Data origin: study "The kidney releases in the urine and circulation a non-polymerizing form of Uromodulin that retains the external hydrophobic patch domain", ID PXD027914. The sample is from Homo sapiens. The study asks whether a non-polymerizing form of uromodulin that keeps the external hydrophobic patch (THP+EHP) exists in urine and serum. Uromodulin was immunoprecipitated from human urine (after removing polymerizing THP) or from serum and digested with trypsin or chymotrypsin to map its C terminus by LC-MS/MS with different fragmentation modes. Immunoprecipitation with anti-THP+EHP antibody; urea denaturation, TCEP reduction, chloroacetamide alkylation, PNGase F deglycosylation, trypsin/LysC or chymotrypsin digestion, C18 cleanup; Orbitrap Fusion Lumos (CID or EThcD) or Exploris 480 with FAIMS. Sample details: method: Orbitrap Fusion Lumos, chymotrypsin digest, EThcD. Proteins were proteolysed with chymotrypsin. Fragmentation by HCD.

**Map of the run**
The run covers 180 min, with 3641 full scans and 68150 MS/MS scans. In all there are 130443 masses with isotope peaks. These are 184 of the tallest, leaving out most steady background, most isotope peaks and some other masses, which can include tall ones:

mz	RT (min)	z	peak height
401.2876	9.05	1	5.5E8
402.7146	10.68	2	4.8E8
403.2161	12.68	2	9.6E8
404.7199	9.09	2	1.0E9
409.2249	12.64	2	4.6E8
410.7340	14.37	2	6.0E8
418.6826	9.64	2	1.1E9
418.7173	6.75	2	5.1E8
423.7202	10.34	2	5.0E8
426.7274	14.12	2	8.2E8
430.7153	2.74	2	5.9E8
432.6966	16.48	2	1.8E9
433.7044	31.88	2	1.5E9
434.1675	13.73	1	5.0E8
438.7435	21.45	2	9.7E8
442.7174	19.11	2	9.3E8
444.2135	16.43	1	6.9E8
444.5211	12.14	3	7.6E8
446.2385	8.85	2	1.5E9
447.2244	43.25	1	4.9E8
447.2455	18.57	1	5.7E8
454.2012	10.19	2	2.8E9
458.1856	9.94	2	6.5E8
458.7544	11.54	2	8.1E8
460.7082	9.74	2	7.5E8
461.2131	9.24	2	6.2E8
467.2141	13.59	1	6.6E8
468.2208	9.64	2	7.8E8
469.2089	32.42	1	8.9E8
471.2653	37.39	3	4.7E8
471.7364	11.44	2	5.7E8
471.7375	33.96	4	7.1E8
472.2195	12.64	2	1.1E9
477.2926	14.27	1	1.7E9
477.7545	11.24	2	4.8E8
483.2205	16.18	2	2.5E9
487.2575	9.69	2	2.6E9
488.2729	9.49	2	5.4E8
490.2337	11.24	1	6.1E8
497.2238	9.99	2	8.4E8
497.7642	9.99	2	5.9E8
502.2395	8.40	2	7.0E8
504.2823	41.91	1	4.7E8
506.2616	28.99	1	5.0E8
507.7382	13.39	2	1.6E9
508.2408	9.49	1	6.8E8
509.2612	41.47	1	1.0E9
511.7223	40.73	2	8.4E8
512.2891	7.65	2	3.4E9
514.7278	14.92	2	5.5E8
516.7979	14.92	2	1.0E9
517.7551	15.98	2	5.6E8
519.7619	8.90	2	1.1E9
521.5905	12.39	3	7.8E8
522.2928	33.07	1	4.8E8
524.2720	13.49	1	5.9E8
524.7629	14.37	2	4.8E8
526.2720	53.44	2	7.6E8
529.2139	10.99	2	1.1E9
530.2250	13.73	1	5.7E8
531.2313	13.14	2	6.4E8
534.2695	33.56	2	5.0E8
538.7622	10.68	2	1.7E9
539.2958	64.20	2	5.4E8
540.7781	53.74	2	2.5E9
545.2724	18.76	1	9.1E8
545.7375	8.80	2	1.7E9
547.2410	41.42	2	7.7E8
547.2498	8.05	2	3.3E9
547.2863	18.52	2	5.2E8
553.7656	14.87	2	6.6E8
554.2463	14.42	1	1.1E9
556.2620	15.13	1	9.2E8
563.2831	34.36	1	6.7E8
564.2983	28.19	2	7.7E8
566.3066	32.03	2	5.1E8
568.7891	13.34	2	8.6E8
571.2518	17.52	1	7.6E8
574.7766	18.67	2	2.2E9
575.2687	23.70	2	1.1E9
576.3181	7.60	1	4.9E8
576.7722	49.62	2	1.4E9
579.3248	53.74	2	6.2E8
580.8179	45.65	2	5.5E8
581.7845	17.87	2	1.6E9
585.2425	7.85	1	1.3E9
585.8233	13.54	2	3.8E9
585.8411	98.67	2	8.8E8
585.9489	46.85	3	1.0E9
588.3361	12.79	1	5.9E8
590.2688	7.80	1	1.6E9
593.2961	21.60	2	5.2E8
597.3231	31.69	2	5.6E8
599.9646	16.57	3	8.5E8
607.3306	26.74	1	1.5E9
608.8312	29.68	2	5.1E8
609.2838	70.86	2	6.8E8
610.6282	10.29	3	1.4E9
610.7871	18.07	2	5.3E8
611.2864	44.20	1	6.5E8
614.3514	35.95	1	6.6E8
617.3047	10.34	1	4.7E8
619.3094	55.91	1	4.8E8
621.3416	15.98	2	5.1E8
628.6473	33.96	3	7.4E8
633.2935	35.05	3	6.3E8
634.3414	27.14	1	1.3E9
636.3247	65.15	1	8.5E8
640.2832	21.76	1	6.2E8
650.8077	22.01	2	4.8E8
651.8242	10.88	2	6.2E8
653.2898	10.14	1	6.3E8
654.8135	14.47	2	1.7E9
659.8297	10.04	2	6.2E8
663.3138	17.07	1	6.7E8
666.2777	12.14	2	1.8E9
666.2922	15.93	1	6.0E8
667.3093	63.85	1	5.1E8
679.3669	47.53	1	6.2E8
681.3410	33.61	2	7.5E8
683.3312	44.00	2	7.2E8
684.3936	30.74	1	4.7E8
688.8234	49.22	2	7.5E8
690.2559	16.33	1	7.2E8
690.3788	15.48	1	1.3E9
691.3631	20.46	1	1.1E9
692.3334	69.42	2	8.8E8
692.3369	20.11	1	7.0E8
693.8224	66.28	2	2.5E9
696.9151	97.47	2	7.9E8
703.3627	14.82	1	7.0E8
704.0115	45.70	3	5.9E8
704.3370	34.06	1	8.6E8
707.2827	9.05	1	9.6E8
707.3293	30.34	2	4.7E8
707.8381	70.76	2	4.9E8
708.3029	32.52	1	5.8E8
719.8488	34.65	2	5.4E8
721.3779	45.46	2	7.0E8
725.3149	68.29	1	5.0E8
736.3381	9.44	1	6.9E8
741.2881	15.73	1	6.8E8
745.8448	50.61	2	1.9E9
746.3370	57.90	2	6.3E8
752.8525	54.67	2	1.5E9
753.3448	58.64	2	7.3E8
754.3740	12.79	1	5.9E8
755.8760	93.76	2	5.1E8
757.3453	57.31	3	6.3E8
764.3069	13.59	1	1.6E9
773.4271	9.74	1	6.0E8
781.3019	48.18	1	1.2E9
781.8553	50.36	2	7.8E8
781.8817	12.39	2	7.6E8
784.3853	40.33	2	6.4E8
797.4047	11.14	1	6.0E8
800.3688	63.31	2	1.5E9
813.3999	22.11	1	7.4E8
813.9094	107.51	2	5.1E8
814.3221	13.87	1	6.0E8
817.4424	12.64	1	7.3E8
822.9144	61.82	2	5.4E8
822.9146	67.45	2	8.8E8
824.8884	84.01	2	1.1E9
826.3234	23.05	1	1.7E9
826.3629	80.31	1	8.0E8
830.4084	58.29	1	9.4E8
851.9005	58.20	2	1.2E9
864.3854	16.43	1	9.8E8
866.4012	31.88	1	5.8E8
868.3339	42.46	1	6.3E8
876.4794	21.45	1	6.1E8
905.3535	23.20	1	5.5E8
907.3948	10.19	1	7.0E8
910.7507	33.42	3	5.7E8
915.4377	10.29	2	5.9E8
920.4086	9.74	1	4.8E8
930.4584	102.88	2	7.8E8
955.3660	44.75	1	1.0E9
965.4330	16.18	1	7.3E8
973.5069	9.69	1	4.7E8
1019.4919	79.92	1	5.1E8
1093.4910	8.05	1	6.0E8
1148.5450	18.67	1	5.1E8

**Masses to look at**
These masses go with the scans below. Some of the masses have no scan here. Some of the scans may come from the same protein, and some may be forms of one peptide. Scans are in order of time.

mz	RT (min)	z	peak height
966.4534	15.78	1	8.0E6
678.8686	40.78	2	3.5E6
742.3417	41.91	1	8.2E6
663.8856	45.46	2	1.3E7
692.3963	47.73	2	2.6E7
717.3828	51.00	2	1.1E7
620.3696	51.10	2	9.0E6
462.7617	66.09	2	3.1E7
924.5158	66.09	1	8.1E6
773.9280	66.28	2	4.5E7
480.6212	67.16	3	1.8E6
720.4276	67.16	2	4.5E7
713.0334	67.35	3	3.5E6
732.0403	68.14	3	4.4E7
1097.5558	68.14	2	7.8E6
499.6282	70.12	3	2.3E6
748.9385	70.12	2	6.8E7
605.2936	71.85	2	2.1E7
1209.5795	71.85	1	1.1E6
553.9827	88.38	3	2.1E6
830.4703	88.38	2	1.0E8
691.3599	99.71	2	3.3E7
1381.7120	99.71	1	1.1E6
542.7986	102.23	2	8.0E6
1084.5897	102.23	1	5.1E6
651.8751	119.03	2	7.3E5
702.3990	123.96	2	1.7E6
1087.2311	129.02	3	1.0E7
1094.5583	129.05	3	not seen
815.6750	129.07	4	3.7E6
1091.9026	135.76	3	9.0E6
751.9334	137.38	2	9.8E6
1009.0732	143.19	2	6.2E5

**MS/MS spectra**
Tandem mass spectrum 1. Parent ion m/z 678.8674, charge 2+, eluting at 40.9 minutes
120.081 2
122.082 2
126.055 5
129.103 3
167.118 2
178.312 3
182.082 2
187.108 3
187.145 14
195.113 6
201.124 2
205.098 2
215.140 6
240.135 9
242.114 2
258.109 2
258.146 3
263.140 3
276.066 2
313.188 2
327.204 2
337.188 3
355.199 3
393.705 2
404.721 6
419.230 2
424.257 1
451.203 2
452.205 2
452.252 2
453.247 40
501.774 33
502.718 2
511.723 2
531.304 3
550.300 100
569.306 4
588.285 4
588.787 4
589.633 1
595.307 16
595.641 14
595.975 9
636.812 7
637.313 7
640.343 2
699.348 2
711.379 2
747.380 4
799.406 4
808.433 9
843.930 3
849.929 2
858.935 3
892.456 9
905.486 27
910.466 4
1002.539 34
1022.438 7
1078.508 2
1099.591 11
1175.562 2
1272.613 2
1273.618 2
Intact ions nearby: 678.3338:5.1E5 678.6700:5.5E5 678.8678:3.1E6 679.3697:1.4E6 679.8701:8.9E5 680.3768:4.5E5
Possible sequences:
- GSLPPPPAAPREPA	99%
Peak labels:
187.108	y(2)
569.306	y(5)
640.343	y(6)
711.379	y(7)
808.433	y(8)
404.721	y(8)++
905.486	y(9)
453.247	y(9)++
1002.539	y(10)
501.774	y(10)++
1099.591	y(11)
550.300	y(11)++
258.146	b(3)
355.199	b(4)
452.252	b(5)
240.135	b(3)-H2O
337.188	b(4)-H2O
327.204	a(4)
424.257	a(5)
167.118	PP-CO internal
195.113	PP internal
201.124	SL internal

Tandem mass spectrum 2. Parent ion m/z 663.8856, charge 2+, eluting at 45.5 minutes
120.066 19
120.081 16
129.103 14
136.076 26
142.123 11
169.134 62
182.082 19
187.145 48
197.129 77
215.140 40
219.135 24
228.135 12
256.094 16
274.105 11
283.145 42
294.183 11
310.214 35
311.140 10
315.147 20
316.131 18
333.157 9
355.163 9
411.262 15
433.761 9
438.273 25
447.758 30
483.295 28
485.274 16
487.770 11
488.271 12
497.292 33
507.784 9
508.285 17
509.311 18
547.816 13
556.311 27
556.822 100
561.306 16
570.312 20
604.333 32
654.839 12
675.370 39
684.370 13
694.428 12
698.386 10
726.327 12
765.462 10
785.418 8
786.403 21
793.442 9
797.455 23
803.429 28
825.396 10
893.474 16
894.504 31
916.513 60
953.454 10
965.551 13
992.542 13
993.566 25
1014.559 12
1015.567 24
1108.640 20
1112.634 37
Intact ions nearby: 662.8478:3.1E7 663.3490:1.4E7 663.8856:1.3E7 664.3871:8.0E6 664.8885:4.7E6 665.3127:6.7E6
Possible sequences:
- ITPVLQAGKAEVT	99%
Peak labels:
120.066	y(1)
219.135	y(2)
604.333	y(6)
675.370	y(7)
803.429	y(8)
916.513	y(9)
1112.634	y(11)
556.822	y(11)++
215.140	b(2)
411.262	b(4)
1108.640	b(11)
785.418	y(8)-H2O
786.403	y(8)-NH3
547.816	y(11)-H2O++
197.129	b(2)-H2O
294.183	b(3)-H2O
187.145	a(2)
310.214	PVL internal
438.273	PVLQ internal
509.311	PVLQA internal

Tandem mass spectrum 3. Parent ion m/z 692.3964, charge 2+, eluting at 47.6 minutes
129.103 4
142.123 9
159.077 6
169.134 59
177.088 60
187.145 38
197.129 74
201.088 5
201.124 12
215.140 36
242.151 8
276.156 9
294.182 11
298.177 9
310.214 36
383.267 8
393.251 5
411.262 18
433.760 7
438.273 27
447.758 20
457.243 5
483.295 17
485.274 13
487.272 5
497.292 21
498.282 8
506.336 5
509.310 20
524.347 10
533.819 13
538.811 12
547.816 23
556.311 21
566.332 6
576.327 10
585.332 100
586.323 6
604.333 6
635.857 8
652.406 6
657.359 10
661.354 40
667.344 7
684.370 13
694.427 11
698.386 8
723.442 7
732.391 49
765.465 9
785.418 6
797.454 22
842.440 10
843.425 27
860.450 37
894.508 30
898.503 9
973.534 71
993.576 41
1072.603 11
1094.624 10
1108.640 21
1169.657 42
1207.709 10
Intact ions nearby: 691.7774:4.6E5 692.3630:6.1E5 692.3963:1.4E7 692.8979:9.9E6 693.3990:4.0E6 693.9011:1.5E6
Relative to scan 2, this peptide measures about 57.02 Da heavier. Shared peaks include that scan's b(2), b(4) and b(11). Shifted by that mass: that scan's y(1) to 177.088 (y(2) here), y(2) to 276.156 (y(3) here), y(6) to 661.354 (y(7) here), y(7) to 732.391 (y(8) here), y(8) to 860.450 (y(9) here).
Possible sequences:
- ITPVLQAGKAEVTG	99%
Peak labels:
177.088	y(2)
276.156	y(3)
604.333	y(6)
661.354	y(7)
732.391	y(8)
860.450	y(9)
973.534	y(10)
487.272	y(10)++
1072.603	y(11)
1169.657	y(12)
585.332	y(12)++
635.857	y(13)++
215.140	b(2)
411.262	b(4)
524.347	b(5)
652.406	b(6)
723.442	b(7)
1108.640	b(11)
1207.709	b(12)
159.077	y(2)-H2O
586.323	y(6)-H2O
842.440	y(9)-H2O
843.425	y(9)-NH3
576.327	y(12)-H2O++
197.129	b(2)-H2O
294.182	b(3)-H2O
393.251	b(4)-H2O
506.336	b(5)-H2O
187.145	a(2)
383.267	a(4)
201.088	AE internal
201.124	VT internal
242.151	LQ internal
298.177	TPV internal
310.214	PVL internal
438.273	PVLQ internal
509.310	PVLQA internal
566.332	PVLQAG internal

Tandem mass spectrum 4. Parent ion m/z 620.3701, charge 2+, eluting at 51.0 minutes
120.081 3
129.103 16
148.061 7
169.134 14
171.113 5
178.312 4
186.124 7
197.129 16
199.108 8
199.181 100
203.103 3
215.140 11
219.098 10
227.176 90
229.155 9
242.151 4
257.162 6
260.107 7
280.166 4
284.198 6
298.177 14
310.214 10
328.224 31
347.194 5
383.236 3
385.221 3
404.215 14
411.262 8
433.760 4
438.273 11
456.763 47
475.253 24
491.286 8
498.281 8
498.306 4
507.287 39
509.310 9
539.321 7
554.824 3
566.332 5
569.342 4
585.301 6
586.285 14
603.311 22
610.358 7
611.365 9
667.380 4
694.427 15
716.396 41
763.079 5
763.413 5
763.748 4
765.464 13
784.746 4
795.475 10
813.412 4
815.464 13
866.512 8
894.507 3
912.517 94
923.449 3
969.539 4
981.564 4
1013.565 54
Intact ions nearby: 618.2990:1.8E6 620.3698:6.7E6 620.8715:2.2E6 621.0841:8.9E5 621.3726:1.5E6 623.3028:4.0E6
Possible sequences:
- LITPVLQAGKAE	99%
Peak labels:
148.061	y(1)
219.098	y(2)
347.194	y(3)
404.215	y(4)
475.253	y(5)
603.311	y(6)
716.396	y(7)
815.464	y(8)
912.517	y(9)
456.763	y(9)++
1013.565	y(10)
507.287	y(10)++
227.176	b(2)
328.224	b(3)
585.301	y(6)-H2O
586.285	y(6)-NH3
894.507	y(9)-H2O
498.281	y(10)-H2O++
554.824	y(11)-H2O++
310.214	b(3)-H2O
199.181	a(2)
611.365	parent-H2O++
169.134	PV-CO internal
171.113	TP-CO internal
186.124	GK internal
197.129	PV internal
199.108	TP internal
215.140	IT internal
242.151	LQ internal
257.162	AGK internal
280.166	TPV-H2O internal
298.177	TPV internal
385.221	QAGK internal
411.262	ITPV internal
438.273	PVLQ internal
509.310	PVLQA internal
566.332	PVLQAG internal

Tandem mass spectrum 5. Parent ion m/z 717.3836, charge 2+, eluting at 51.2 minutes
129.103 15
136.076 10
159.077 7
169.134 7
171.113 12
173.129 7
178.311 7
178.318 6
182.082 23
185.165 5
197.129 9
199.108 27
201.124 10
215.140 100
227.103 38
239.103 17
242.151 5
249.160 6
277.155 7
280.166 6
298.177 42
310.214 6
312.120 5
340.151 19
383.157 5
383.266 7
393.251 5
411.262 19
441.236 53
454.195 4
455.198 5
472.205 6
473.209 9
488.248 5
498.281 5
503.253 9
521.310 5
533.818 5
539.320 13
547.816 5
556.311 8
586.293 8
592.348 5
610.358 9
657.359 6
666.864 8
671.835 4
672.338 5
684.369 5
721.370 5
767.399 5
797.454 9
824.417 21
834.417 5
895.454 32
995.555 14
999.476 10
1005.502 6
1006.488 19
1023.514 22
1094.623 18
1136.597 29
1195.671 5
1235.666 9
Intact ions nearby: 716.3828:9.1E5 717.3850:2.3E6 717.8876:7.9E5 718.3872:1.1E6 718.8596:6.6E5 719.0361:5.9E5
Possible sequences:
- TPVLQAGKAEVTGY	99%
Peak labels:
182.082	y(1)
239.103	y(2)
340.151	y(3)
767.399	y(7)
824.417	y(8)
895.454	y(9)
1023.514	y(10)
1136.597	y(11)
1235.666	y(12)
666.864	y(13)++
199.108	b(2)
298.177	b(3)
411.262	b(4)
539.320	b(5)
610.358	b(6)
995.555	b(10)
498.281	b(10)++
1094.623	b(11)
547.816	b(11)++
1195.671	b(12)
1005.502	y(10)-H2O
1006.488	y(10)-NH3
503.253	y(10)-H2O++
280.166	b(3)-H2O
393.251	b(4)-H2O
521.310	b(5)-H2O
592.348	b(6)-H2O
171.113	a(2)
383.266	a(4)
159.077	TG internal
169.134	PV-CO internal
173.129	VT-CO internal
197.129	PV internal
201.124	VT internal
242.151	LQ internal
310.214	PVL internal
136.076	imm. Y

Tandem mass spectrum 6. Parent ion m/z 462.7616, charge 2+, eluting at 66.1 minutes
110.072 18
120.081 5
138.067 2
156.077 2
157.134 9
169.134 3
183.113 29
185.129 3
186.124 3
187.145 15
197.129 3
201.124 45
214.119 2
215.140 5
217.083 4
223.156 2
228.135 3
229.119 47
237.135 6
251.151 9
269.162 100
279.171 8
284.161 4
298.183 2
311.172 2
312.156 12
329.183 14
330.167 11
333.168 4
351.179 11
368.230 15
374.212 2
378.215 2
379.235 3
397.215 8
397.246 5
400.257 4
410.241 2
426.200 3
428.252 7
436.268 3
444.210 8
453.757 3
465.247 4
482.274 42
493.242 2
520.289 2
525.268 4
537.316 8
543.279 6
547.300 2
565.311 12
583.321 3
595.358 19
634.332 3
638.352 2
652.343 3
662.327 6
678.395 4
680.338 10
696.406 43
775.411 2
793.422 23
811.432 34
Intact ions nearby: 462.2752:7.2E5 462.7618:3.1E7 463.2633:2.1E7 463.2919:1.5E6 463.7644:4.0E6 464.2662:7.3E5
Possible sequences:
- LDTINVHL	99%
Peak labels:
269.162	y(2)
368.230	y(3)
482.274	y(4)
595.358	y(5)
298.183	y(5)++
696.406	y(6)
811.432	y(7)
229.119	b(2)
330.167	b(3)
793.422	b(7)
397.215	b(7)++
251.151	y(2)-H2O
465.247	y(4)-NH3
678.395	y(6)-H2O
312.156	b(3)-H2O
638.352	b(6)-H2O
775.411	b(7)-H2O
201.124	a(2)
453.757	parent-H2O++
186.124	NV-CO internal
187.145	TI-CO internal
197.129	TI-H2O internal
214.119	NV internal
215.140	TI internal
217.083	DT internal
228.135	IN internal
237.135	VH internal
311.172	TIN-H2O internal
329.183	TIN internal
351.179	NVH internal
428.252	TINV internal
444.210	DTIN internal
110.072	imm. H

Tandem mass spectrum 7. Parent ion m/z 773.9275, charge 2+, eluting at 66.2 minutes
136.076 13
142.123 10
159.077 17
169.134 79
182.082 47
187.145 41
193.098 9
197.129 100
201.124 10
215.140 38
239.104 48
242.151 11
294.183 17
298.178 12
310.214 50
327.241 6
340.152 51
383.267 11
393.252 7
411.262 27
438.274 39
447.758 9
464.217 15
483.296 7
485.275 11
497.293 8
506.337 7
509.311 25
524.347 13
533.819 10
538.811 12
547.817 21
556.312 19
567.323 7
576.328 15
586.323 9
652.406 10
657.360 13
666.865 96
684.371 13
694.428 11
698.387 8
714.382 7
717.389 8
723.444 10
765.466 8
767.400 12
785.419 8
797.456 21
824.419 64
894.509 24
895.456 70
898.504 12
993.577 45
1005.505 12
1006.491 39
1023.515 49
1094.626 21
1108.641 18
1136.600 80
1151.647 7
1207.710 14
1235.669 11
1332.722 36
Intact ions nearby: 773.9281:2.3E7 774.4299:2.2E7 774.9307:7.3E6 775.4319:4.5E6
Relative to scan 5, this peptide measures about 113.09 Da heavier. Recurring here: scan 5's y(3), y(7), y(8), y(9), y(10), y(11), y(12) and y(13)++. Shifted by that mass: that scan's b(3) to 411.262 (b(4) here), b(4) to 524.347 (b(5) here), b(5) to 652.406 (b(6) here), b(6) to 723.444 (b(7) here), b(10) to 1108.641 (b(11) here).
Possible sequences:
- ITPVLQAGKAEVTGY	99%
Peak labels:
182.082	y(1)
239.104	y(2)
340.152	y(3)
767.400	y(7)
824.419	y(8)
895.456	y(9)
1023.515	y(10)
1136.600	y(11)
1235.669	y(12)
1332.722	y(13)
666.865	y(13)++
717.389	y(14)++
215.140	b(2)
411.262	b(4)
524.347	b(5)
652.406	b(6)
723.444	b(7)
1108.641	b(11)
1207.710	b(12)
1005.505	y(10)-H2O
1006.491	y(10)-NH3
197.129	b(2)-H2O
294.183	b(3)-H2O
393.252	b(4)-H2O
506.337	b(5)-H2O
187.145	a(2)
383.267	a(4)
159.077	TG internal
201.124	VT internal
242.151	LQ internal
298.178	TPV internal
310.214	PVL internal
438.274	PVLQ internal
509.311	PVLQA internal
136.076	imm. Y

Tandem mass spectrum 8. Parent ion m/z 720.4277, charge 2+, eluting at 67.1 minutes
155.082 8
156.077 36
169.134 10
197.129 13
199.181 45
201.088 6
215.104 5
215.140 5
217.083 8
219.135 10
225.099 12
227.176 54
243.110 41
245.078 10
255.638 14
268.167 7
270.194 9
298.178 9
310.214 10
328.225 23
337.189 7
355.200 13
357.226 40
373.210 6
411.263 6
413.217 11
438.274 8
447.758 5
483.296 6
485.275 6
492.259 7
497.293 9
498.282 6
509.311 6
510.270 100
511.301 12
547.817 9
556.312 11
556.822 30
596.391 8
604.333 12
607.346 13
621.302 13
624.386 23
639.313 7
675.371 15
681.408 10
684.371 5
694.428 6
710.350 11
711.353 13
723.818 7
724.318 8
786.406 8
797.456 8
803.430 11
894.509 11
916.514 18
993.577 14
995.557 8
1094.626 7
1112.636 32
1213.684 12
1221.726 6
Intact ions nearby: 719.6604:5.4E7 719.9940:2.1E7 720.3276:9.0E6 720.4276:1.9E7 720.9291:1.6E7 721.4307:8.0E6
Compared with scan 2, this peptide measures about 113.08 Da heavier. Recurring here: scan 2's y(2), y(6), y(7), y(8), y(9), y(11) and y(11)++. Shifted by that mass: that scan's b(2) to 328.225 (b(3) here), b(11) to 1221.726 (b(12) here).
Possible sequences:
- LITPVLQAGKAEVT	99%
Peak labels:
219.135	y(2)
604.333	y(6)
675.371	y(7)
803.430	y(8)
916.514	y(9)
1112.636	y(11)
556.822	y(11)++
1213.684	y(12)
607.346	y(12)++
227.176	b(2)
328.225	b(3)
1221.726	b(12)
786.406	y(8)-NH3
1094.626	y(11)-H2O
547.817	y(11)-H2O++
310.214	b(3)-H2O
199.181	a(2)
298.178	TPV internal
411.263	ITPV internal
438.274	PVLQ internal
509.311	PVLQA internal

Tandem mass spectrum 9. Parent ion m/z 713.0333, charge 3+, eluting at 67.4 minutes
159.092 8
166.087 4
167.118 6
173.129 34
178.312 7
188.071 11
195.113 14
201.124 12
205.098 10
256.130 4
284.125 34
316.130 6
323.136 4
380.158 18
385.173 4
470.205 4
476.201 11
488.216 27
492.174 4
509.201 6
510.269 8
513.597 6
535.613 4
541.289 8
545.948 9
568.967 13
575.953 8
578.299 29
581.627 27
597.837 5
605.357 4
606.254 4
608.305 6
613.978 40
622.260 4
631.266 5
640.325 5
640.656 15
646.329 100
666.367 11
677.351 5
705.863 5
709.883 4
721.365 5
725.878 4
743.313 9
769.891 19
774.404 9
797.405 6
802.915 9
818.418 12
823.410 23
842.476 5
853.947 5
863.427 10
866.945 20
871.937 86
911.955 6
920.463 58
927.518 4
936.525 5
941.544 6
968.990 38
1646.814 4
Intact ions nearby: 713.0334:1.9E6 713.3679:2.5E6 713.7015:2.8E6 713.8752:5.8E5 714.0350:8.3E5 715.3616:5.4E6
Possible sequences:
- SLPPPPAAPREPAIHSEGQW	90%
Peak labels:
205.098	y(1)
606.254	y(5)
743.313	y(6)
823.410	y(15)++
871.937	y(16)++
920.463	y(17)++
613.978	y(17)+++
968.990	y(18)++
646.329	y(18)+++
201.124	b(2)
316.130	y(2)-NH3
863.427	y(16)-NH3++
911.955	y(17)-NH3++
173.129	a(2)
159.092	imm. W

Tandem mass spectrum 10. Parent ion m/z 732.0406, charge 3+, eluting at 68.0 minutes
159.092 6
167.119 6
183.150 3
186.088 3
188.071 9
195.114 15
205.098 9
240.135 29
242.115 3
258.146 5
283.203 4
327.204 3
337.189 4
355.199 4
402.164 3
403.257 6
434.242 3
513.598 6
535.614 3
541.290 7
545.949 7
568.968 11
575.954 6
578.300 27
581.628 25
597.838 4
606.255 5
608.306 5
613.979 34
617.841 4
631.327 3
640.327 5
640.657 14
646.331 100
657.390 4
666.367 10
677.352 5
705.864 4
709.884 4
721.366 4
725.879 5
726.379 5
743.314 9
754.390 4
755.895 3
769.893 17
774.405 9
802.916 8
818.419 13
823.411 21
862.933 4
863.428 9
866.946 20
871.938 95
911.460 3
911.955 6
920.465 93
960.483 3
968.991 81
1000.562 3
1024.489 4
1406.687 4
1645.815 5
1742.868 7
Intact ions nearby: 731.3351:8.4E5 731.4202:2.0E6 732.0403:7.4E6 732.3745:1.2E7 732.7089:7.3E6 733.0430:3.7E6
Against scan 9, this peptide measures about 57.02 Da heavier. The peaks in common include that scan's y(1), y(5), y(6), y(15)++, y(16)++, y(17)++, y(18)++ and y(18)+++. Shifted by that mass: that scan's b(2) to 258.146 (b(3) here).
Possible sequences:
- GSLPPPPAAPREPAIHSEGQW	90%
Peak labels:
205.098	y(1)
606.255	y(5)
743.314	y(6)
1024.489	y(9)
1406.687	y(12)
1645.815	y(15)
823.411	y(15)++
1742.868	y(16)
871.938	y(16)++
920.465	y(17)++
968.991	y(18)++
646.331	y(18)+++
258.146	b(3)
355.199	b(4)
862.933	y(16)-H2O++
863.428	y(16)-NH3++
911.460	y(17)-H2O++
911.955	y(17)-NH3++
960.483	y(18)-NH3++
240.135	b(3)-H2O
337.189	b(4)-H2O
434.242	b(5)-H2O
327.204	a(4)
167.119	PP-CO internal
186.088	GQ internal
195.114	PP internal
402.164	SEGQ internal
159.092	imm. W

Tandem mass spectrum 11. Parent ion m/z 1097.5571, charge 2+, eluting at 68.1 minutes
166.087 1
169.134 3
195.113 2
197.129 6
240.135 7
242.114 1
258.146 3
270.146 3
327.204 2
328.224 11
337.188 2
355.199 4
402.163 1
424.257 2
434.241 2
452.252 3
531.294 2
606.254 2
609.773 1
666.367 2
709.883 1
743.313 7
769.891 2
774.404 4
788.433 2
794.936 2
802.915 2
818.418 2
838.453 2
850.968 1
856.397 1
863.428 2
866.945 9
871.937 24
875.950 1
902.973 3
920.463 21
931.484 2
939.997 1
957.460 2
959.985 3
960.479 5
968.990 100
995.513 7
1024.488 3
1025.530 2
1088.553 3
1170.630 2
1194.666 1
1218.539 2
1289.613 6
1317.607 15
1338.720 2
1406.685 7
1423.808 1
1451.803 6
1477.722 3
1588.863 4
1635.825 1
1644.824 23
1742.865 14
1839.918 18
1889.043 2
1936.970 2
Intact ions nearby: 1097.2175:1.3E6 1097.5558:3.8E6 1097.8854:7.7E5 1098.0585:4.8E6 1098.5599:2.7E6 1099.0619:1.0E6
The same neutral mass as scan 10, in a different charge state and at about the same time. The peaks in common include scan 10's y(5), y(6), y(9), y(12), y(16), y(16)++, y(17)++ and y(18)++.
Possible sequences:
- GSLPPPPAAPREPAIHSEGQW	99%
Peak labels:
606.254	y(5)
743.313	y(6)
856.397	y(7)
1024.488	y(9)
1406.685	y(12)
1477.722	y(13)
1742.865	y(16)
871.937	y(16)++
1839.918	y(17)
920.463	y(17)++
1936.970	y(18)
968.990	y(18)++
1025.530	y(19)++
258.146	b(3)
355.199	b(4)
452.252	b(5)
788.433	b(9)
1170.630	b(12)
1338.720	b(14)
1451.803	b(15)
1588.863	b(16)
794.936	b(16)++
838.453	b(17)++
902.973	b(18)++
931.484	b(19)++
995.513	b(20)++
863.428	y(16)-NH3++
959.985	y(18)-H2O++
960.479	y(18)-NH3++
240.135	b(3)-H2O
337.188	b(4)-H2O
434.241	b(5)-H2O
531.294	b(6)-H2O
327.204	a(4)
424.257	a(5)
1423.808	a(15)
1088.553	parent-H2O++
195.113	PP internal
402.163	SEGQ internal

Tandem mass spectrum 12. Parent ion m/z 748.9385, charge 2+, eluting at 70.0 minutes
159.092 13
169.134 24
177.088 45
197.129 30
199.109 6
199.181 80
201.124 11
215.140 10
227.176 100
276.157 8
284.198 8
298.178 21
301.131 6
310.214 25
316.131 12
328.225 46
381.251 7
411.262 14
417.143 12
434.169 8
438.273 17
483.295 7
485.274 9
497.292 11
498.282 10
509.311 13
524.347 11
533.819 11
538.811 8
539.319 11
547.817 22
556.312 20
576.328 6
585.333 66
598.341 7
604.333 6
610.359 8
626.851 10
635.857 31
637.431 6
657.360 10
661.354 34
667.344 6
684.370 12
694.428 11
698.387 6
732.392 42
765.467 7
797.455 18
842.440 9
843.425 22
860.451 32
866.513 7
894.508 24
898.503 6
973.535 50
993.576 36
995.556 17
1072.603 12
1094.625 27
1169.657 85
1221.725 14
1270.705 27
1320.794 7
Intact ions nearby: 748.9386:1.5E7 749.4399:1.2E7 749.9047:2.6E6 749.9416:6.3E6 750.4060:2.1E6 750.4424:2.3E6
Against scan 8, the neutral mass is about 57.02 Da heavier. The peaks in common include scan 8's b(2), b(3) and b(12). Moved by the same mass: that scan's y(2) to 276.157 (y(3) here), y(6) to 661.354 (y(7) here), y(7) to 732.392 (y(8) here), y(8) to 860.451 (y(9) here), y(9) to 973.535 (y(10) here).
Possible sequences:
- LITPVLQAGKAEVTG	99%
Peak labels:
177.088	y(2)
276.157	y(3)
604.333	y(6)
661.354	y(7)
732.392	y(8)
860.451	y(9)
973.535	y(10)
1072.603	y(11)
1169.657	y(12)
585.333	y(12)++
1270.705	y(13)
635.857	y(13)++
227.176	b(2)
328.225	b(3)
524.347	b(5)
637.431	b(6)
1221.725	b(12)
1320.794	b(13)
842.440	y(9)-H2O
843.425	y(9)-NH3
576.328	y(12)-H2O++
626.851	y(13)-H2O++
310.214	b(3)-H2O
199.181	a(2)
169.134	PV-CO internal
197.129	PV internal
199.109	TP internal
201.124	VT internal
215.140	IT internal
298.178	TPV internal
411.262	ITPV internal
438.273	PVLQ internal
509.311	PVLQA internal

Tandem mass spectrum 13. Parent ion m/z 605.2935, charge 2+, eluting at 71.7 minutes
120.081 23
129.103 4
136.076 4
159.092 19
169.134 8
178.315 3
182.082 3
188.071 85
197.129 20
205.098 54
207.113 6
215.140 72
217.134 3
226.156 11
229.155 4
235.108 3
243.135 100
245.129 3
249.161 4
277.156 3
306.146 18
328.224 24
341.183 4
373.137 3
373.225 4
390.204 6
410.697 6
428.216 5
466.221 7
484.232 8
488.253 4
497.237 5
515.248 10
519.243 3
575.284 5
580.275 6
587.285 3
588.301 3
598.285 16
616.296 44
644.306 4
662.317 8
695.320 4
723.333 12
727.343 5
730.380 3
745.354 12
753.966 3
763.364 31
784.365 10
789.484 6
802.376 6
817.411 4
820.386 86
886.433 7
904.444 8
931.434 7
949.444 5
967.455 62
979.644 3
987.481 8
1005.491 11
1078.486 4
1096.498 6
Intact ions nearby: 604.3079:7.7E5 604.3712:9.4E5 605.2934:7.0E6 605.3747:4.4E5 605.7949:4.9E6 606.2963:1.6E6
Possible sequences:
- LEFPKDSSTW	99%
Peak labels:
205.098	y(1)
306.146	y(2)
723.333	y(6)
820.386	y(7)
410.697	y(7)++
967.455	y(8)
484.232	y(8)++
1096.498	y(9)
243.135	b(2)
390.204	b(3)
730.380	b(6)
817.411	b(7)
904.444	b(8)
1005.491	b(9)
802.376	y(7)-H2O
949.444	y(8)-H2O
1078.486	y(9)-H2O
886.433	b(8)-H2O
987.481	b(9)-H2O
215.140	a(2)
217.134	FP-CO internal
226.156	PK internal
245.129	FP internal
341.183	PKD internal
373.225	FPK internal
428.216	PKDS internal
488.253	FPKD internal
515.248	PKDSS internal
616.296	PKDSST internal
120.081	imm. F
159.092	imm. W

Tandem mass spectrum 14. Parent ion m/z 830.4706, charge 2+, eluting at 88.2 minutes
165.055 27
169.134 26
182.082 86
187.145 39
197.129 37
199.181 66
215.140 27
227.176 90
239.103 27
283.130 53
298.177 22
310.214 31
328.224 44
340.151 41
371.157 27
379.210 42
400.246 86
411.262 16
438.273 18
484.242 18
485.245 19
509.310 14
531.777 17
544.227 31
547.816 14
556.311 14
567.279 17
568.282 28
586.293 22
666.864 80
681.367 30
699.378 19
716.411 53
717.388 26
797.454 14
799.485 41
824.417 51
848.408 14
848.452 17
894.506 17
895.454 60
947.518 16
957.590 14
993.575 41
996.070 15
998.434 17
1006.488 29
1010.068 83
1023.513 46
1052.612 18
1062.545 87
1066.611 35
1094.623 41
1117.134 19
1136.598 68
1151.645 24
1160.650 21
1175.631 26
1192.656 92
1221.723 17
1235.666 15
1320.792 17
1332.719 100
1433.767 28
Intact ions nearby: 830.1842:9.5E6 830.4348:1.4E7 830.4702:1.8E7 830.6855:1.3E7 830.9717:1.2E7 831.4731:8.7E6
Against scan 7, the neutral mass is about 113.09 Da heavier. Recurring here: scan 7's y(8), y(9), y(10), y(11), y(12), y(13), y(13)++ and y(14)++. Moved by the same mass: scan 7's b(2) to 328.224 (b(3) here), b(11) to 1221.723 (b(12) here), b(12) to 1320.792 (b(13) here).
Possible sequences:
- LITPVLQAGKAEVTGY	99%
Peak labels:
182.082	y(1)
239.103	y(2)
340.151	y(3)
824.417	y(8)
895.454	y(9)
1023.513	y(10)
1136.598	y(11)
1235.666	y(12)
1332.719	y(13)
666.864	y(13)++
1433.767	y(14)
717.388	y(14)++
227.176	b(2)
328.224	b(3)
1221.723	b(12)
1320.792	b(13)
1006.488	y(10)-NH3
310.214	b(3)-H2O
199.181	a(2)
169.134	PV-CO internal
187.145	IT-CO internal
197.129	PV internal
215.140	IT internal
298.177	TPV internal
411.262	ITPV internal
438.273	PVLQ internal
509.310	PVLQA internal

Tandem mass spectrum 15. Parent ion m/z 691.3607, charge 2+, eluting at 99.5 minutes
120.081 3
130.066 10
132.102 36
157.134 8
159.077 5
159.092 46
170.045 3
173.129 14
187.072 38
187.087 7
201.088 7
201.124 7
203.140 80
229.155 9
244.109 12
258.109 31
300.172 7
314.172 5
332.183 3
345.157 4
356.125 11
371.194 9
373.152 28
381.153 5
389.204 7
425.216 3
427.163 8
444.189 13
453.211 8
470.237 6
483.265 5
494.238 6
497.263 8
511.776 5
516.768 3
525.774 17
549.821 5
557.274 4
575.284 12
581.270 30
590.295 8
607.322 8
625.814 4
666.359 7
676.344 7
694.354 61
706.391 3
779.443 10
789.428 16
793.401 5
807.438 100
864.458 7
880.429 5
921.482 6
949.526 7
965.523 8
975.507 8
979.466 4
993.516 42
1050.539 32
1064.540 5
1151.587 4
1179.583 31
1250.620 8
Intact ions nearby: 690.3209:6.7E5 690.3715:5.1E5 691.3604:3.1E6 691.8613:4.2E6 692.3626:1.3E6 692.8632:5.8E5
Possible sequences:
- TVDHQLLWGEAL	99%
Peak labels:
132.102	y(1)
203.140	y(2)
332.183	y(3)
389.204	y(4)
575.284	y(5)
201.124	b(2)
453.211	b(4)
581.270	b(5)
694.354	b(6)
807.438	b(7)
993.516	b(8)
497.263	b(8)++
1050.539	b(9)
525.774	b(9)++
1179.583	b(10)
590.295	b(10)++
1250.620	b(11)
625.814	b(11)++
314.172	y(3)-H2O
371.194	y(4)-H2O
557.274	y(5)-H2O
676.344	b(6)-H2O
789.428	b(7)-H2O
975.507	b(8)-H2O
516.768	b(9)-H2O++
173.129	a(2)
425.216	a(4)
666.359	a(6)
779.443	a(7)
965.523	a(8)
1151.587	a(10)
159.077	GE-CO internal
187.072	GE internal
201.088	EA internal
244.109	WG internal
258.109	GEA internal
300.172	LW internal
373.152	WGE internal
381.153	DHQ internal
444.189	WGEA internal
494.238	DHQL internal
159.092	imm. W

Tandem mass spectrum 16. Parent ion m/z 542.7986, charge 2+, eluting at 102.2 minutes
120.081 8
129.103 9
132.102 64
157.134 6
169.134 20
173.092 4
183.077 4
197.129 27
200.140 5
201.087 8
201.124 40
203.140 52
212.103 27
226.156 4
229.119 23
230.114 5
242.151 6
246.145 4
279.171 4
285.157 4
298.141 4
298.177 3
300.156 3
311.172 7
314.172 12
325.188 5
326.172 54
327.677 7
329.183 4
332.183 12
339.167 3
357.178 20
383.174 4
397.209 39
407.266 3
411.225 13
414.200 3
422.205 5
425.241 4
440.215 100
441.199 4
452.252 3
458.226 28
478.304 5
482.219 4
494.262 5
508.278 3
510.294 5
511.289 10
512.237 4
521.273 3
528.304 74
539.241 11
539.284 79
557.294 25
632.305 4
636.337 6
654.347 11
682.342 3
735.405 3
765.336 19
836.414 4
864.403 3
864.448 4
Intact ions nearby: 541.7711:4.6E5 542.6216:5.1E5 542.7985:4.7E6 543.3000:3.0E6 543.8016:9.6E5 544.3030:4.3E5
Possible sequences:
- DLQTVPVEAL	99%
Peak labels:
132.102	y(1)
203.140	y(2)
332.183	y(3)
528.304	y(5)
229.119	b(2)
357.178	b(3)
458.226	b(4)
557.294	b(5)
654.347	b(6)
314.172	y(3)-H2O
510.294	y(5)-H2O
339.167	b(3)-H2O
440.215	b(4)-H2O
441.199	b(4)-NH3
539.284	b(5)-H2O
636.337	b(6)-H2O
735.405	b(7)-H2O
864.448	b(8)-H2O
201.124	a(2)
329.183	a(3)
169.134	VP-CO internal
173.092	EA-CO internal
183.077	EA-H2O internal
197.129	VP internal
201.087	EA internal
212.103	QT-H2O internal
230.114	QT internal
242.151	LQ internal
298.177	TVP internal
300.156	VEA internal
326.172	PVE internal
397.209	PVEA internal
425.241	VPVE internal
Further peaks fit a co-eluting peptide: HC[+57.0215]ALGPEVANVAKFL, charge 3, m/z 542.62; its peaks: y(2) 279.171, y(3) 407.266, y(4) 478.304, b(4) 482.219, b(5) 539.241, b(7) 765.336, b(8) 864.403

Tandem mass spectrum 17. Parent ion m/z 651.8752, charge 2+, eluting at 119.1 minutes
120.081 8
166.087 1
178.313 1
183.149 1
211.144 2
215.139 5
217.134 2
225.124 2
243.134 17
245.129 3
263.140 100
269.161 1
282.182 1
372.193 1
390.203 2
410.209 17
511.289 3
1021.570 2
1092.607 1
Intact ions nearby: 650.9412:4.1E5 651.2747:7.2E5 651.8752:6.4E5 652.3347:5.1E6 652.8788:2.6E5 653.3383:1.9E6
Possible sequences:
- LPAPLDTINVHL	90%
Peak labels:
269.161	y(2)
1021.570	y(9)
511.289	y(9)++
1092.607	y(10)
211.144	b(2)
282.182	b(3)
183.149	a(2)

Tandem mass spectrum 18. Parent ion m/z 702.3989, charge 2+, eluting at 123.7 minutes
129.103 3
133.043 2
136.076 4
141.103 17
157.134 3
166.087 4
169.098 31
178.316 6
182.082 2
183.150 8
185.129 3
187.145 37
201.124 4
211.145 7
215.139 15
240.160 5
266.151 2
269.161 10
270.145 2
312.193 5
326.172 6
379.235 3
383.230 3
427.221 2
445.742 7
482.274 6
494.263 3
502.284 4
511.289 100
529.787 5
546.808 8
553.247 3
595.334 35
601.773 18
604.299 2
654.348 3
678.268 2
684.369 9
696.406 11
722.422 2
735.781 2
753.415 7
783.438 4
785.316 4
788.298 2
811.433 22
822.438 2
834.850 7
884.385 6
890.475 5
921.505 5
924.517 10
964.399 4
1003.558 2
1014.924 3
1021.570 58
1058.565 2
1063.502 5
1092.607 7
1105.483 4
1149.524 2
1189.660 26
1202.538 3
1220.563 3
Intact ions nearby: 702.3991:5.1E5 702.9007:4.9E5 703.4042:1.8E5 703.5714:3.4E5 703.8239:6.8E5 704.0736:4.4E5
Against scan 17, this peptide measures about 101.05 Da heavier. Recurring here: scan 17's y(2), y(9), y(9)++ and y(10). Shifted by that mass: that scan's b(2) to 312.193 (b(3) here), b(3) to 383.230 (b(4) here).
Possible sequences:
- TLPAPLDTINVHL	99%
Peak labels:
269.161	y(2)
482.274	y(4)
696.406	y(6)
811.433	y(7)
924.517	y(8)
1021.570	y(9)
511.289	y(9)++
1092.607	y(10)
546.808	y(10)++
1189.660	y(11)
595.334	y(11)++
215.139	b(2)
312.193	b(3)
383.230	b(4)
1003.558	y(9)-H2O
502.284	y(9)-H2O++
187.145	a(2)
141.103	PA-CO internal
169.098	PA internal
183.150	LP-CO internal
211.145	LP internal
266.151	PAP internal
326.172	PLD internal
379.235	LPAP internal
427.221	PLDT internal
494.263	PAPLD internal
654.348	PLDTIN internal

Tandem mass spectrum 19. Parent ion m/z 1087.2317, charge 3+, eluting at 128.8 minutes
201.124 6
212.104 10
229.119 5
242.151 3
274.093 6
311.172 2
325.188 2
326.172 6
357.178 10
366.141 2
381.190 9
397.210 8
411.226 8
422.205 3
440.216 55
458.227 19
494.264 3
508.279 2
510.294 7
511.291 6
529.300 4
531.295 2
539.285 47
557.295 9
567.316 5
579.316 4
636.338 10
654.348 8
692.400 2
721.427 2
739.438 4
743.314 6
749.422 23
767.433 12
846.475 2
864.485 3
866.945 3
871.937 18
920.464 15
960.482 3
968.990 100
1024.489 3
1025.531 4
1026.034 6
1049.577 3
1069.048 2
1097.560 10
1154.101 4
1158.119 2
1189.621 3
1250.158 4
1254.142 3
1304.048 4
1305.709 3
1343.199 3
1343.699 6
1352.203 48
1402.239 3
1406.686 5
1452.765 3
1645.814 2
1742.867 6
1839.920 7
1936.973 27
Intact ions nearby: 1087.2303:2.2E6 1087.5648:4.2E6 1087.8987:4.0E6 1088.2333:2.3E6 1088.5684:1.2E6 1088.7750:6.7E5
Against scan 10, this peptide measures about 1065.57 Da heavier. Shared peaks include that scan's y(6), y(9), y(12), y(15), y(16), y(16)++, y(17)++ and y(18)++.
Possible sequences:
- DLQTVPVEALGSLPPPPAAPREPAIHSEGQW	99%
Peak labels:
743.314	y(6)
1024.489	y(9)
1406.686	y(12)
1645.814	y(15)
1742.867	y(16)
871.937	y(16)++
1839.920	y(17)
920.464	y(17)++
1936.973	y(18)
968.990	y(18)++
1025.531	y(19)++
1069.048	y(20)++
1097.560	y(21)++
1154.101	y(22)++
1189.621	y(23)++
1254.142	y(24)++
1352.203	y(26)++
229.119	b(2)
357.178	b(3)
458.227	b(4)
557.295	b(5)
654.348	b(6)
960.482	y(18)-NH3++
1343.199	y(26)-H2O++
1343.699	y(26)-NH3++
440.216	b(4)-H2O
539.285	b(5)-H2O
636.338	b(6)-H2O
1305.709	b(13)-H2O
1158.119	b(23)-H2O++
201.124	a(2)
529.300	a(5)
242.151	LQ internal
326.172	PVE internal
397.210	PVEA internal
411.226	EPAI internal
510.294	PVEAL internal
531.295	PPPPAA internal
567.316	PVEALG internal
1026.034	y(19)++ isotope

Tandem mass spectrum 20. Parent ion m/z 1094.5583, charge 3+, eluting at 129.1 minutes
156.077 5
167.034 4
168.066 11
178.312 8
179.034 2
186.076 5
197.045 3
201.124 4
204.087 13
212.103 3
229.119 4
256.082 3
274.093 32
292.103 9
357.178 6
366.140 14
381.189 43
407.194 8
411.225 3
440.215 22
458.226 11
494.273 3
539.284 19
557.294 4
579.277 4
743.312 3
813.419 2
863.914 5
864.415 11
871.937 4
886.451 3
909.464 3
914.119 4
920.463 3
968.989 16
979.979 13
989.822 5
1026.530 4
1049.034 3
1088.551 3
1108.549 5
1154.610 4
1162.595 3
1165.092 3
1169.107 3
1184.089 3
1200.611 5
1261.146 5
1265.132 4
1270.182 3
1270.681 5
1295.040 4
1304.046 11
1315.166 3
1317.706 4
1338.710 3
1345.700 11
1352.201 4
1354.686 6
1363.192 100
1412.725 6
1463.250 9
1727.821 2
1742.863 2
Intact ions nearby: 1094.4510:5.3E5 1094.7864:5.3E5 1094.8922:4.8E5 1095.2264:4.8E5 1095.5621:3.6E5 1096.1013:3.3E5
Possible sequences: no reliable match

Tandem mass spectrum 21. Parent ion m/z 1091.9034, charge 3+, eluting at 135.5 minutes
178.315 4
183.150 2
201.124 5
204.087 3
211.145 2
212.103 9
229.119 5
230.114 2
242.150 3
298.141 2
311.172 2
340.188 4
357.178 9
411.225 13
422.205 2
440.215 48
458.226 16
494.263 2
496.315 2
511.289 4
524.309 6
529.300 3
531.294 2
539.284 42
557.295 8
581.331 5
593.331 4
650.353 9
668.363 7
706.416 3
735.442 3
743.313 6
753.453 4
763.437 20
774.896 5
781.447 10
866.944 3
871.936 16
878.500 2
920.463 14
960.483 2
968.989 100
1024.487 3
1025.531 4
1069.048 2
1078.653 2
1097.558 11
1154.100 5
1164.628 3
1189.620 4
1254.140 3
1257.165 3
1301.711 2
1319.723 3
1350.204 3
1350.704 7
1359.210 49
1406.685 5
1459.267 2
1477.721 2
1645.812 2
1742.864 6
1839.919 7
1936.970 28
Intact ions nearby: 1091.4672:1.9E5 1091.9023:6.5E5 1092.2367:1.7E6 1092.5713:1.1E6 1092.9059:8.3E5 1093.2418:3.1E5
Possible sequences: unidentified

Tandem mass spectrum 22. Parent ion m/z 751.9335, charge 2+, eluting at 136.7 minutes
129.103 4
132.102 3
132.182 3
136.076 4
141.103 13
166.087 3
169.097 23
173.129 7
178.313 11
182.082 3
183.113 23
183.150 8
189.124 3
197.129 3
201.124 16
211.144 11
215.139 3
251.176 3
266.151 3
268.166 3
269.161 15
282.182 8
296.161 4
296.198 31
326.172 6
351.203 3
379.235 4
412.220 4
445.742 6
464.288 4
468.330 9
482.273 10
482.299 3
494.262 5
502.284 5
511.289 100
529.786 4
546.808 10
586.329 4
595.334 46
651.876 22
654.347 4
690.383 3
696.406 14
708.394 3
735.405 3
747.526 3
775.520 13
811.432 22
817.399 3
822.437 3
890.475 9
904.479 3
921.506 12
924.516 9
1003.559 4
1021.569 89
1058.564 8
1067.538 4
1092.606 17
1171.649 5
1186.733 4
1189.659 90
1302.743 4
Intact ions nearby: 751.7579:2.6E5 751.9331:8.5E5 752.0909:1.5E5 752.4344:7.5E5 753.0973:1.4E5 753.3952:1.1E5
Relative to scan 18, the neutral mass is about 99.07 Da heavier. Shared peaks include scan 18's y(7), y(8), y(9), y(9)++, y(10), y(10)++, y(11) and y(11)++. Moved by the same mass: scan 18's b(4) to 482.299 (b(5) here).
Possible sequences:
- VTLPAPLDTINVHL	99%
Peak labels:
132.102	y(1)
269.161	y(2)
482.273	y(4)
696.406	y(6)
811.432	y(7)
924.516	y(8)
1021.569	y(9)
511.289	y(9)++
1092.606	y(10)
546.808	y(10)++
1189.659	y(11)
595.334	y(11)++
1302.743	y(12)
651.876	y(12)++
201.124	b(2)
482.299	b(5)
1003.559	y(9)-H2O
502.284	y(9)-H2O++
1171.649	y(11)-H2O
586.329	y(11)-H2O++
183.113	b(2)-H2O
296.198	b(3)-H2O
464.288	b(5)-H2O
173.129	a(2)
141.103	PA-CO internal
169.097	PA internal
183.150	LP-CO internal
197.129	TL-H2O internal
211.144	LP internal
215.139	TL internal
266.151	PAP internal
282.182	LPA internal
326.172	PLD internal
379.235	LPAP internal
494.262	PAPLD internal
654.347	PLDTIN internal
Further peaks fit a co-eluting peptide: RVLVPPLPSLNPGPALEEGQGL, charge 3, m/z 751.76; its peaks: y(2) 189.124, b(4) 468.330, b(7) 775.520, y(11) 1067.538, b(11) 1186.733

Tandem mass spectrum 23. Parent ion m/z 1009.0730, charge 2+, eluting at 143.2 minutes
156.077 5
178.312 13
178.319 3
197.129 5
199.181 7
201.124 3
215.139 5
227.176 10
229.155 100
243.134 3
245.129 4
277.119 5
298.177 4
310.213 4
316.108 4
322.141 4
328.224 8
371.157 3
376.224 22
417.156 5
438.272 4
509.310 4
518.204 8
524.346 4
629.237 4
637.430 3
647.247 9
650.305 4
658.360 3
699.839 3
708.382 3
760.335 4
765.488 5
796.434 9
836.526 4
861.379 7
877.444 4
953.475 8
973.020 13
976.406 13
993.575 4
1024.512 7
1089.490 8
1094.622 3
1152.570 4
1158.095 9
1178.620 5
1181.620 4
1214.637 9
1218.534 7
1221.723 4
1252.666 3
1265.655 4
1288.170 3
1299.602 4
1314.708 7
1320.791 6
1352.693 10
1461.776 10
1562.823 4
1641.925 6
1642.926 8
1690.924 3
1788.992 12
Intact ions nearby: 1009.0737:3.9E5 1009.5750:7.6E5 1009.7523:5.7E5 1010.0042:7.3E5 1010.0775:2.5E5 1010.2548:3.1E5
Relative to scan 14, this peptide measures about 357.20 Da heavier. Shared peaks include that scan's b(2), b(3), b(12) and b(13). Shifted by that mass: scan 14's y(8) to 1181.620 (y(11) here), y(9) to 1252.666 (y(12) here).
Possible sequences:
- LITPVLQAGKAEVTGYFPL	99%
Peak labels:
229.155	y(2)
376.224	y(3)
1181.620	y(11)
1252.666	y(12)
227.176	b(2)
328.224	b(3)
524.346	b(5)
637.430	b(6)
765.488	b(7)
836.526	b(8)
1221.723	b(12)
1320.791	b(13)
1641.925	b(16)
1788.992	b(17)
310.213	b(3)-H2O
199.181	a(2)
197.129	PV internal
201.124	VT internal
215.139	IT internal
245.129	FP internal
298.177	TPV internal
322.141	TGY internal
438.272	PVLQ internal
509.310	PVLQA internal
1642.926	b(16) isotope

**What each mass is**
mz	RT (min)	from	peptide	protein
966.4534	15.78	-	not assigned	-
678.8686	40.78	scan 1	GSLPPPPAAPREPA	GAA
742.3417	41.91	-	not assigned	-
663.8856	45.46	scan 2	ITPVLQAGKAEVT	GAA
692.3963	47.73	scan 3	ITPVLQAGKAEVTG	GAA
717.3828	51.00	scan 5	TPVLQAGKAEVTGY	GAA
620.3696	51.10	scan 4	LITPVLQAGKAE	GAA
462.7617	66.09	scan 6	LDTINVHL	GAA
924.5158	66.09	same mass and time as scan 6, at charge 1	LDTINVHL	GAA
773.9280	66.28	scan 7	ITPVLQAGKAEVTGY	GAA
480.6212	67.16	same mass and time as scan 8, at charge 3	LITPVLQAGKAEVT	GAA
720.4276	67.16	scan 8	LITPVLQAGKAEVT	GAA
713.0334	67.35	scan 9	SLPPPPAAPREPAIHSEGQW	GAA
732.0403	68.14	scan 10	GSLPPPPAAPREPAIHSEGQW	GAA
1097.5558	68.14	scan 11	GSLPPPPAAPREPAIHSEGQW	GAA
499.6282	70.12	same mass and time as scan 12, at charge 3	LITPVLQAGKAEVTG	GAA
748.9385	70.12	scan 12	LITPVLQAGKAEVTG	GAA
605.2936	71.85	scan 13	LEFPKDSSTW	GAA
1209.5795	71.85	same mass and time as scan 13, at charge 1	LEFPKDSSTW	GAA
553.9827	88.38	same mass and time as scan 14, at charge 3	LITPVLQAGKAEVTGY	GAA
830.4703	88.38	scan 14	LITPVLQAGKAEVTGY	GAA
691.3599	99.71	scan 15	TVDHQLLWGEAL	GAA
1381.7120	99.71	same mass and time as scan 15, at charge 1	TVDHQLLWGEAL	GAA
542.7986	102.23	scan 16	DLQTVPVEAL	GAA
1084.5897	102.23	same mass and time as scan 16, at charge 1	DLQTVPVEAL	GAA
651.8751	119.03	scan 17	LPAPLDTINVHL	GAA
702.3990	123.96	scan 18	TLPAPLDTINVHL	GAA
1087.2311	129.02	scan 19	DLQTVPVEALGSLPPPPAAPREPAIHSEGQW	GAA
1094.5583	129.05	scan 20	not assigned	-
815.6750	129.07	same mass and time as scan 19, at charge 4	DLQTVPVEALGSLPPPPAAPREPAIHSEGQW	GAA
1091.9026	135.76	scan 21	not assigned	-
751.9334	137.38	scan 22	VTLPAPLDTINVHL	GAA
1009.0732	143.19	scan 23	LITPVLQAGKAEVTGYFPL	GAA

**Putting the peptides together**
- Scans 1, 2, 3, 4, 5, 6, 7, 8, 9, 10, 11, 12, 13, 14, 15, 16, 17, 18, 19, 22 and 23: 20 peptides of Lysosomal alpha-glucosidase (GAA, P10253). These scans cover residues 729-769 and 774-818 of its 952 residues.